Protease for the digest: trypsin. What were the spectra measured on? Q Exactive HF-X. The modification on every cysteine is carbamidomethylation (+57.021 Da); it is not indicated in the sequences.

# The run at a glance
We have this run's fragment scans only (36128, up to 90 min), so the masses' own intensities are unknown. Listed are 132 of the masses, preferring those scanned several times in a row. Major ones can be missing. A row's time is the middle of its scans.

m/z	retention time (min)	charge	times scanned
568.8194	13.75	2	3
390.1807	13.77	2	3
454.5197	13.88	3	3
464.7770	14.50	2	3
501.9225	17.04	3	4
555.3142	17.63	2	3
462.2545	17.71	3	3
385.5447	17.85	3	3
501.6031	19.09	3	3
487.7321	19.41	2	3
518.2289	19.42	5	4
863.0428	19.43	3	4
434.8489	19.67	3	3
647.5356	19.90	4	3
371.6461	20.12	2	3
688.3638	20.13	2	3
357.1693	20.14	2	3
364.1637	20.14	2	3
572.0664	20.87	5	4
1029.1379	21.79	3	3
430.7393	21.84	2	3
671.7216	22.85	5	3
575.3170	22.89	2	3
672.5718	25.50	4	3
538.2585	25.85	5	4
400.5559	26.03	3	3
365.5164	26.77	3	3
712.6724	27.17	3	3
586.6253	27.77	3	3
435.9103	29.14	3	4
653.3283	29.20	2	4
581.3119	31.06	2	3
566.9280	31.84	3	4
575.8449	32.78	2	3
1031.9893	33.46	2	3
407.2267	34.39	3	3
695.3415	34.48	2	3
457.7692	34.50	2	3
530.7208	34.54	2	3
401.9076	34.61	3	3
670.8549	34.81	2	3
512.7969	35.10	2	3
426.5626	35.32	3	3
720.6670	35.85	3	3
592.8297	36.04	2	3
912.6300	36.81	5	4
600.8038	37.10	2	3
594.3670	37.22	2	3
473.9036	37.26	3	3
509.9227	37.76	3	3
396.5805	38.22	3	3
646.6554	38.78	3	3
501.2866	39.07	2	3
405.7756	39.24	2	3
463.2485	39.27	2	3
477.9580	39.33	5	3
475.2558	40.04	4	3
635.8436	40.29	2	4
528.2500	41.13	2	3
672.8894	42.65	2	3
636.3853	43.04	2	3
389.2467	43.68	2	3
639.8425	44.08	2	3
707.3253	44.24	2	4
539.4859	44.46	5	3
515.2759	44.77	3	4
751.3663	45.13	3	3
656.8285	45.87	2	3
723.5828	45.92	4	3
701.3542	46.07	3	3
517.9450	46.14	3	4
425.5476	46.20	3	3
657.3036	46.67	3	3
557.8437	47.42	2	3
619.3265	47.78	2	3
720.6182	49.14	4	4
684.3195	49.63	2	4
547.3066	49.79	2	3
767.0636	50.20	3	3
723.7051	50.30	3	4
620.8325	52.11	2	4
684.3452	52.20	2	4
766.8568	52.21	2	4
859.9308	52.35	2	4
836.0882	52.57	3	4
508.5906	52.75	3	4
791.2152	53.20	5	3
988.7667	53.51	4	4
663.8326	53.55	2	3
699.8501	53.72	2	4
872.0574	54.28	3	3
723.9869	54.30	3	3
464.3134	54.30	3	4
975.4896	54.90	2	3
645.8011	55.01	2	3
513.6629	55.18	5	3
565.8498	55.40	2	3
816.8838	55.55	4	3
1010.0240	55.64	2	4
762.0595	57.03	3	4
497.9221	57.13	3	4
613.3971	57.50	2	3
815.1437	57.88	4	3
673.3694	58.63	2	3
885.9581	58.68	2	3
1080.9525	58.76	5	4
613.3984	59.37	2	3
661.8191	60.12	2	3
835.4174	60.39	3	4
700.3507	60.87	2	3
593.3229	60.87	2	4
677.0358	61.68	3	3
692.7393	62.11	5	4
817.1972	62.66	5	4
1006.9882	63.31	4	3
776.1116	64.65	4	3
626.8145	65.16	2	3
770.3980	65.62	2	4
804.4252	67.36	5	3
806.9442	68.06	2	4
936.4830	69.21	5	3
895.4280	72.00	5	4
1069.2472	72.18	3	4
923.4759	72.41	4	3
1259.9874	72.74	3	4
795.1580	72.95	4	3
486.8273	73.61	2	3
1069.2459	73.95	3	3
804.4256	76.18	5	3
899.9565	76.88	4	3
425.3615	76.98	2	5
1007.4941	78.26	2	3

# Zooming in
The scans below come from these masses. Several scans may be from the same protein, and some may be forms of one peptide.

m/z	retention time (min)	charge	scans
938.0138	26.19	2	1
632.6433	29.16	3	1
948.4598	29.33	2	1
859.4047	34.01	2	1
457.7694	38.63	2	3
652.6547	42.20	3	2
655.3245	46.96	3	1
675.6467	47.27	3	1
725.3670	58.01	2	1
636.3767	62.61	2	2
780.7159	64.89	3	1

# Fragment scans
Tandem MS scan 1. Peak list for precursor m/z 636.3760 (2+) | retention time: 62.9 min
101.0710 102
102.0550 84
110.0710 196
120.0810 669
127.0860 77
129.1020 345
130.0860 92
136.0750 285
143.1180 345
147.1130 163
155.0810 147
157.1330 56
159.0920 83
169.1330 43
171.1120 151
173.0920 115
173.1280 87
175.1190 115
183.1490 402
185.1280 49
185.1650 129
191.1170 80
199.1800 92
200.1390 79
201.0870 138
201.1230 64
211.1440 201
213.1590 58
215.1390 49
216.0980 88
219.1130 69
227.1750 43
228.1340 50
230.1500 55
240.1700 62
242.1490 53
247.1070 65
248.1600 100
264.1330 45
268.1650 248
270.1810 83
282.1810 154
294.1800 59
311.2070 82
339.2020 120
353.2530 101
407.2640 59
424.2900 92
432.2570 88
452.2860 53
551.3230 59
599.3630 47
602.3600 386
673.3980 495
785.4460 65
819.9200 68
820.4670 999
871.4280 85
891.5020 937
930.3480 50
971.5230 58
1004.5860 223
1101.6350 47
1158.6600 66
Call: LGPLAFAGLSGLR
Estimated confidence: 99%
Identified fragments:
F immonium: 120.08
internal GP-CO: 127.09
a2: 143.12
internal GP: 155.08
internal LA-CO: 157.13
b2: 171.11
internal LS-CO: 173.13
y1: 175.12
internal PL-CO: 183.15
internal LA: 185.13
internal AF-CO: 191.12
internal LS: 201.12
internal PL: 211.14
internal AF: 219.11
a3: 240.17
internal AGL: 242.15
b3: 268.17
internal PLA: 282.18
internal GPLA: 339.20
a5: 424.29
y4: 432.26
b5: 452.29
y11^2+: 551.32
y6: 602.36
y7: 673.40
y8: 820.47
y9: 891.50
y10: 1004.59
y11: 1101.64
y12: 1158.66

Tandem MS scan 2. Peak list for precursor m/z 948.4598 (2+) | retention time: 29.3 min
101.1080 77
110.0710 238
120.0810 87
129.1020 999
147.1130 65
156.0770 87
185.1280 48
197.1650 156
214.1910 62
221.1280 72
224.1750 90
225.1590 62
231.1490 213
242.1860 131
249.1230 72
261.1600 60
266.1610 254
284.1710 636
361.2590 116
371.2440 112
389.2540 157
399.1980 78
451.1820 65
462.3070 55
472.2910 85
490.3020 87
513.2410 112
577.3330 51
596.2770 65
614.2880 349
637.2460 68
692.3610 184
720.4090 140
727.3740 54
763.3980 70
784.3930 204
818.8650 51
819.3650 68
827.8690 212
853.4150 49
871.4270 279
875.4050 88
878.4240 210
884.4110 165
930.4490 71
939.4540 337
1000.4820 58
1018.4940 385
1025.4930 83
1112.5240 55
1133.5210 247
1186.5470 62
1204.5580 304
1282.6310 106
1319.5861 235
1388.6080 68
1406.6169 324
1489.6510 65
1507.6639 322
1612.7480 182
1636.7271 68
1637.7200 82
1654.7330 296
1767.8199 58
Call: KIFTSDADFSGITNDHK
Estimated confidence: 99%
Identified fragments:
a1: 101.11
H immonium: 110.07
F immonium: 120.08
y1-H2O: 129.10
y1: 147.11
a2: 214.19
internal FT-CO: 221.13
b2-H2O: 224.18
b2-NH3: 225.16
b2: 242.19
internal FT: 249.12
internal IF: 261.16
y2-H2O: 266.16
y2: 284.17
a3: 361.26
b3-H2O: 371.24
b3: 389.25
y3: 399.20
internal FTSD: 451.18
a4: 462.31
b4-H2O: 472.29
b4: 490.30
y4: 513.24
b5: 577.33
y5-H2O: 596.28
y5: 614.29
b6: 692.36
y6: 727.37
b7: 763.40
y7: 784.39
y15-H2O^2+: 818.87
y15-H2O^2+ M+1: 819.37
y15^2+: 827.87
y8-H2O: 853.42
y8: 871.43
b16^2+: 875.41
b8: 878.42
y16^2+: 884.41
precursor-H2O^2+: 939.45
y9-H2O: 1000.48
y9: 1018.49
b9: 1025.49
b10: 1112.52
y10: 1133.52
y11-H2O: 1186.55
y11: 1204.56
b12: 1282.63
y12: 1319.59
y13-H2O: 1388.61
y13: 1406.62
y14-H2O: 1489.65
y14: 1507.66
b15: 1612.75
y15-H2O: 1636.73
y15-NH3: 1637.72
y15: 1654.73
y16: 1767.82

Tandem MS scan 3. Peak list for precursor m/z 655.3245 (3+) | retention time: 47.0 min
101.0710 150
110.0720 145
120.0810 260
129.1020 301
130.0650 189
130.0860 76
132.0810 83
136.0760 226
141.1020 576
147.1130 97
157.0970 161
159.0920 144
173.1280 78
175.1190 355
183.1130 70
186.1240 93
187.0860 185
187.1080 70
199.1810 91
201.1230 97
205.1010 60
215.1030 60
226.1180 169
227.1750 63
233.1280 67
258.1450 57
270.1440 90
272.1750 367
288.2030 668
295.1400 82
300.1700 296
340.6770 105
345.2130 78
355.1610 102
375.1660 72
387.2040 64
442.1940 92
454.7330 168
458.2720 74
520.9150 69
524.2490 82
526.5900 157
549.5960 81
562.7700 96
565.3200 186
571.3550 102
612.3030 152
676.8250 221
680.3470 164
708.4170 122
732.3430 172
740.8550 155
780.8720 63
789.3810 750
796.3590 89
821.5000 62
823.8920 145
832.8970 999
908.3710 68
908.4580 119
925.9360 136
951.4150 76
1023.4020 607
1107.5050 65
Call: LWSPQEVTDLDDAYRR
Estimated confidence: 99%
Identified fragments:
Q immonium: 101.07
Y immonium: 136.08
W immonium: 159.09
internal VT-CO: 173.13
y1: 175.12
internal VT-H2O: 183.11
internal VT: 201.12
internal PQ: 226.12
a2: 272.18
b2: 300.17
y5^2+: 340.68
internal PQE: 355.16
b3: 387.20
internal SPQE: 442.19
y7^2+: 454.73
y13^3+: 526.59
y9^2+: 562.77
y4: 565.32
y11^2+: 676.83
y5: 680.35
y12-NH3^2+: 732.34
y12^2+: 740.86
y13-NH3^2+: 780.87
y13^2+: 789.38
y14-H2O^2+: 823.89
y14^2+: 832.90
y7: 908.46
y15^2+: 925.94
y9-NH3: 1107.51
Looks chimeric with: TMQALPYNTQGNSNNYLHLSVPR (4+, m/z 655.32): y4 458.27, y5 571.36, y6 708.42, y7 821.50

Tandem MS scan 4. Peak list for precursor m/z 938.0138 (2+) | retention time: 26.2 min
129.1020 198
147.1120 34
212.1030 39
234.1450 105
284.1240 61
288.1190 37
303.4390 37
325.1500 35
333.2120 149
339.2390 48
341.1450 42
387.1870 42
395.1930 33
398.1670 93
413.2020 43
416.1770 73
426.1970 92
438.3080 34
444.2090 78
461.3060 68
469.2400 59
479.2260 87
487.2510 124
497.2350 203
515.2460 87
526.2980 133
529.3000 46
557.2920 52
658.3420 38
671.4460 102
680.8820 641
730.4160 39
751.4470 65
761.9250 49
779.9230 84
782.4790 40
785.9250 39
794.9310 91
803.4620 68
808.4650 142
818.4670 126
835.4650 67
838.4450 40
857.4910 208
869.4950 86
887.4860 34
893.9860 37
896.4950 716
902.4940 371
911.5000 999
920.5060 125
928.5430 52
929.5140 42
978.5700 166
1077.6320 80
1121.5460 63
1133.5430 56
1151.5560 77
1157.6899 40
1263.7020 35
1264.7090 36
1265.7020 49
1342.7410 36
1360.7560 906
Call: GATEGVPGEVGLGPKPGAGPK
Estimated confidence: 90%
Identified fragments:
y1-H2O: 129.10
y1: 147.11
b3-H2O: 212.10
internal PGE: 284.12
internal TEG: 288.12
b4-H2O: 341.15
internal TEGV: 387.19
b5-H2O: 398.17
b5: 416.18
a6: 487.25
b6-H2O: 497.24
b6: 515.25
y6: 526.30
y15^2+: 680.88
y16^2+: 730.42
y8: 751.45
y9: 808.47
y11: 978.57
y12: 1077.63
y14: 1263.70
y14 M+1: 1264.71
y14 M+2: 1265.70
y15-H2O: 1342.74
y15: 1360.76

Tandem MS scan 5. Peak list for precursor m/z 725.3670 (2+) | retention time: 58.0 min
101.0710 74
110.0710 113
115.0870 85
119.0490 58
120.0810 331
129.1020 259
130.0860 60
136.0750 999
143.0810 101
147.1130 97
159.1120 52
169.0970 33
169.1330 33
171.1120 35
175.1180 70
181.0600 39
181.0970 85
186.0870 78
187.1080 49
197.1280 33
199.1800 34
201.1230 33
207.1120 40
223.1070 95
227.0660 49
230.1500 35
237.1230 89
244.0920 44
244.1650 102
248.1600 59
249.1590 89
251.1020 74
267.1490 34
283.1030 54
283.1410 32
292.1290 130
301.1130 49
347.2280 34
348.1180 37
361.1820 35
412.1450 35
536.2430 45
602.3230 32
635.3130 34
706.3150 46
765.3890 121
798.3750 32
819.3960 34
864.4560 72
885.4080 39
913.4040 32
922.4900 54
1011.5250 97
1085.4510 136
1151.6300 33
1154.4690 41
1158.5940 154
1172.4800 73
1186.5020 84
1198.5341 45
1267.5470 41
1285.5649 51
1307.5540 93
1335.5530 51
Call: YQFFVYLQEGR
Estimated confidence: 90%
Identified fragments:
Q immonium: 101.07
F immonium: 120.08
Y immonium: 136.08
y1: 175.12
b2: 292.13
y3: 361.18
y5: 602.32
y10-NH3^2+: 635.31
y6: 765.39
y7: 864.46
y8: 1011.53
y9: 1158.59

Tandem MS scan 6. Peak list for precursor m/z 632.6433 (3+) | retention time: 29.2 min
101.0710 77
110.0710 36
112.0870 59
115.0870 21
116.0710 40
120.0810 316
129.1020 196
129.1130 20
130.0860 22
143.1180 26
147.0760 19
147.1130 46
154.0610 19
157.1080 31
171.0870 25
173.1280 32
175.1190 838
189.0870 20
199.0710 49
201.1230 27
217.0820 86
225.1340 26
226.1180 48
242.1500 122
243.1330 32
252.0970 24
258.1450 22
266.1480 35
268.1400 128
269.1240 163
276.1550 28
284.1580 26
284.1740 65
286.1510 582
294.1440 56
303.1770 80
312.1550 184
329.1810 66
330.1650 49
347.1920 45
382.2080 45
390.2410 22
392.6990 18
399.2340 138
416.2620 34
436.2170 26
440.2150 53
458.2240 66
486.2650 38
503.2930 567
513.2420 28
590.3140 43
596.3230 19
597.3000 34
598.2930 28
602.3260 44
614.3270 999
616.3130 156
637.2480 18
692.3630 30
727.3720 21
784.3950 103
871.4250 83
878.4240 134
The same neutral mass as scan 2, in a different charge state and at about the same time. Recurring here: scan 2's b6, b8, y1, y2, y4, y6, y7 and y8.
Call: KIFTSDADFSGITNDHK
Estimated confidence: 90%
Identified fragments:
H immonium: 110.07
F immonium: 120.08
y1-H2O: 129.10
y1-NH3: 130.09
y1: 147.11
y2: 284.17
b7^2+: 382.21
y7^2+: 392.70
y8^2+: 436.22
y4: 513.24
b6: 692.36
y6: 727.37
y7: 784.40
y8: 871.43
b8: 878.42

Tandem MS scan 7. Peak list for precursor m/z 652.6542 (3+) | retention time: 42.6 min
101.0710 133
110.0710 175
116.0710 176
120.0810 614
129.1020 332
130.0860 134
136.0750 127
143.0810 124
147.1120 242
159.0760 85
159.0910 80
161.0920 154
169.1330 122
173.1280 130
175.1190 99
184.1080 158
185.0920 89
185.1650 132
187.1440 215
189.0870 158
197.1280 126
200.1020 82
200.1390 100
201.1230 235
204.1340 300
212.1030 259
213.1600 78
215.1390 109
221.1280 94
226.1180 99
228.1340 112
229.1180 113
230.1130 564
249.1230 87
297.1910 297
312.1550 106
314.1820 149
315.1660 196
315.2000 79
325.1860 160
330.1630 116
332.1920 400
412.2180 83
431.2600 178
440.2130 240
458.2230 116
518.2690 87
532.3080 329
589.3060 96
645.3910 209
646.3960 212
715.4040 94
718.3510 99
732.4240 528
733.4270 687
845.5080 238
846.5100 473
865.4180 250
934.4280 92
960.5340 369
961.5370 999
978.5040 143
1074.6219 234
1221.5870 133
Call: STFTVAQNELFEAHYAK
Estimated confidence: 99%
Identified fragments:
Q immonium: 101.07
H immonium: 110.07
F immonium: 120.08
y1-H2O: 129.10
y1-NH3: 130.09
Y immonium: 136.08
y1: 147.11
a2: 161.09
b2: 189.09
y2-H2O: 200.14
y2-NH3: 201.12
y4: 518.27
y5: 589.31
y6: 718.35
y7: 865.42
y8: 978.50
y10: 1221.59

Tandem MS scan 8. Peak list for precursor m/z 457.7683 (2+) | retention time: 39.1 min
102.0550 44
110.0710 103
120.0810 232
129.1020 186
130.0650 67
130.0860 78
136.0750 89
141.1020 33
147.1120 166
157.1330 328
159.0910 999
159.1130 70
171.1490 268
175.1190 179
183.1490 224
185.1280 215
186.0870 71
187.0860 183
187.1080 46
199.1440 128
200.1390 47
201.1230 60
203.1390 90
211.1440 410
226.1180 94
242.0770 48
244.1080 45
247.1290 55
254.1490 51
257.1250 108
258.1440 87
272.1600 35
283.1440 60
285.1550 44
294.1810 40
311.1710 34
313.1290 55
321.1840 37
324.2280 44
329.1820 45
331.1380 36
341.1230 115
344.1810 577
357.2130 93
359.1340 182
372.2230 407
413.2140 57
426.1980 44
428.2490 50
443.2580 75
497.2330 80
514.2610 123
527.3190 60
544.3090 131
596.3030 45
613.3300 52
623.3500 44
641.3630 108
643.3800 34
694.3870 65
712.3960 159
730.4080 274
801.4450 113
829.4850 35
Call: TVTK[+42.0106]AQPK
Estimated confidence: 25%
Competing matches: [+42.0106]-TVTKAQPK, probability 20%; IAGITSAPGK, probability 15%
Identified fragments under the best match:
y1-H2O: 129.10
y1-NH3: 130.09
y1: 147.11
b2: 201.12
b5^2+: 272.16
y3: 372.22
y4: 443.26

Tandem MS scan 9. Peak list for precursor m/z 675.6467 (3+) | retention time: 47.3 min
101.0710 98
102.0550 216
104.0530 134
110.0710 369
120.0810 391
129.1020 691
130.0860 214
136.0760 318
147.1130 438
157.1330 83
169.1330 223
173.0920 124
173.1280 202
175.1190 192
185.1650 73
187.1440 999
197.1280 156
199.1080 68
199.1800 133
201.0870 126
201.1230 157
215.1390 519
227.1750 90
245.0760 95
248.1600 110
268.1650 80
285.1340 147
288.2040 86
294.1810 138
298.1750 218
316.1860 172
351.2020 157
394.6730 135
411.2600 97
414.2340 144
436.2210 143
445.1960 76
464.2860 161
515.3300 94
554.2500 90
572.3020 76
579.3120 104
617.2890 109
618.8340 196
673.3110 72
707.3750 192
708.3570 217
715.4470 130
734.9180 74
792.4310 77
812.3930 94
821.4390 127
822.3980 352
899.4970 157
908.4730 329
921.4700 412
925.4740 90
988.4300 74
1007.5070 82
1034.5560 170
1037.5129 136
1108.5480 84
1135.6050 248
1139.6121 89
Call: HFKMEDEAESLEDLGFK
Estimated confidence: 99%
Identified fragments:
E immonium: 102.06
M immonium: 104.05
H immonium: 110.07
F immonium: 120.08
y1-H2O: 129.10
y1-NH3: 130.09
y1: 147.11
b2: 285.13
y2: 294.18
y3: 351.20
b6^2+: 394.67
y4: 464.29
y5: 579.31
b5: 673.31
y6: 708.36
y7: 821.44
y8: 908.47
y9: 1037.51
y10: 1108.55
Looks chimeric with: TLTIVDTGIGMTK (2+, m/z 675.37): b2 215.14, y2 248.16, b3 316.19, y4 436.22, y7 707.38, y8 822.40, y9 921.47, y10 1034.56, y11 1135.61

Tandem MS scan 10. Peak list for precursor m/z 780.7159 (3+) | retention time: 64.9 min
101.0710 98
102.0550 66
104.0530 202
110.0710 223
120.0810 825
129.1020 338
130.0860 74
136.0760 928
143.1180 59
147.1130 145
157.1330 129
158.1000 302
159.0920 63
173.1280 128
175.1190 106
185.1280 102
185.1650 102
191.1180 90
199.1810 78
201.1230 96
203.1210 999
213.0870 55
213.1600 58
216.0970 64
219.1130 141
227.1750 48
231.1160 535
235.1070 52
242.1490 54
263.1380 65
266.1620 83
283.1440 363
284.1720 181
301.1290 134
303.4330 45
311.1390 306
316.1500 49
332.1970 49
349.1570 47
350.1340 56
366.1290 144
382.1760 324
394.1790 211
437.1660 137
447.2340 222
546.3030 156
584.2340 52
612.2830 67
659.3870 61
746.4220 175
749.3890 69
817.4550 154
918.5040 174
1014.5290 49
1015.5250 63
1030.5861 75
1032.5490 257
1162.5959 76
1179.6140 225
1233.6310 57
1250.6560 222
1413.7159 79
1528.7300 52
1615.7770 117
Call: MVYFAISDYAFNTASLVYHK
Estimated confidence: 99%
Identified fragments:
M immonium: 104.05
H immonium: 110.07
F immonium: 120.08
y1-H2O: 129.10
y1-NH3: 130.09
Y immonium: 136.08
y1: 147.11
internal AI-CO: 157.13
internal IS-CO: 173.13
internal AI: 185.13
internal LV-CO: 185.17
internal FA-CO: 191.12
internal IS: 201.12
a2: 203.12
internal LV: 213.16
internal NT: 216.10
internal FA: 219.11
b2: 231.12
internal YA: 235.11
internal VY: 263.14
y2-H2O: 266.16
internal YF-CO: 283.14
y2: 284.17
internal YH: 301.13
internal YF: 311.14
internal ISD: 316.15
internal FAI: 332.20
internal DYA: 350.13
internal SDY: 366.13
internal YFA: 382.18
b3: 394.18
internal SDYA: 437.17
y3: 447.23
y4: 546.30
b5: 612.28
y5: 659.39
y6: 746.42
y7: 817.46
y8: 918.50
y9-H2O: 1014.53
y9-NH3: 1015.53
y9: 1032.55
y10-NH3: 1162.60
y10: 1179.61
y11-NH3: 1233.63
y11: 1250.66
y12: 1413.72
y13: 1528.73
y14: 1615.78

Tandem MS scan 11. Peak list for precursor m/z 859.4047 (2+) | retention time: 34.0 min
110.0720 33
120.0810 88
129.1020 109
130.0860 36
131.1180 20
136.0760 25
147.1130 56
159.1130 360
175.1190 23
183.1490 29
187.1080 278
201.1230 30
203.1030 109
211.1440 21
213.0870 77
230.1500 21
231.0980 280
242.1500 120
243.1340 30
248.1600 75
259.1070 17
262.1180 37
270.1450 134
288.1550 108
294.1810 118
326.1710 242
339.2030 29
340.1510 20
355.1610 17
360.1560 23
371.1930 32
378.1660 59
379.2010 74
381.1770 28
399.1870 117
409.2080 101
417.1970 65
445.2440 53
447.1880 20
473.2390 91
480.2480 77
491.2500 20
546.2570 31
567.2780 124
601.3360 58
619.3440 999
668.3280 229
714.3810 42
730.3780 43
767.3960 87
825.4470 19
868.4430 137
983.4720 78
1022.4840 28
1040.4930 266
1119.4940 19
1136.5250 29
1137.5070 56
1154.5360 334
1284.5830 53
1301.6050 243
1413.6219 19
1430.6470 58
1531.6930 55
Call: SVTEFNGDTVTSTMTK
Estimated confidence: 99%
Identified fragments:
F immonium: 120.08
y1-H2O: 129.10
y1-NH3: 130.09
y1: 147.11
a2: 159.11
b2: 187.11
internal VT: 201.12
internal TE-CO: 203.10
internal TE-H2O: 213.09
y2-H2O: 230.15
internal TE: 231.10
y2: 248.16
internal FN: 262.12
b3-H2O: 270.15
b3: 288.16
internal TEF-H2O: 360.16
internal TEF: 378.17
y3: 379.20
b4-H2O: 399.19
b4: 417.20
y4: 480.25
b5-H2O: 546.26
y5: 567.28
y6: 668.33
y7: 767.40
y8: 868.44
y9: 983.47
y10-H2O: 1022.48
y10: 1040.49
y11-H2O: 1136.53
y11-NH3: 1137.51
y11: 1154.54
y12-NH3: 1284.58
y12: 1301.61
y13-NH3: 1413.62
y13: 1430.65
y14: 1531.69

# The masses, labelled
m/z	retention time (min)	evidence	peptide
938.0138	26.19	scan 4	GATEGVPGEVGLGPKPGAGPK
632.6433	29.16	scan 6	KIFTSDADFSGITNDHK
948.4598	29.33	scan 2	KIFTSDADFSGITNDHK
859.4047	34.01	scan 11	SVTEFNGDTVTSTMTK
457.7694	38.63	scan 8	TVTK[+42.0106]AQPK (only a guess)
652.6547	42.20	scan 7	STFTVAQNELFEAHYAK
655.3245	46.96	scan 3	LWSPQEVTDLDDAYRR
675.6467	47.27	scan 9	HFKMEDEAESLEDLGFK
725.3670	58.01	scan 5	YQFFVYLQEGR
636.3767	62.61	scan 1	LGPLAFAGLSGLR
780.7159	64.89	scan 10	MVYFAISDYAFNTASLVYHK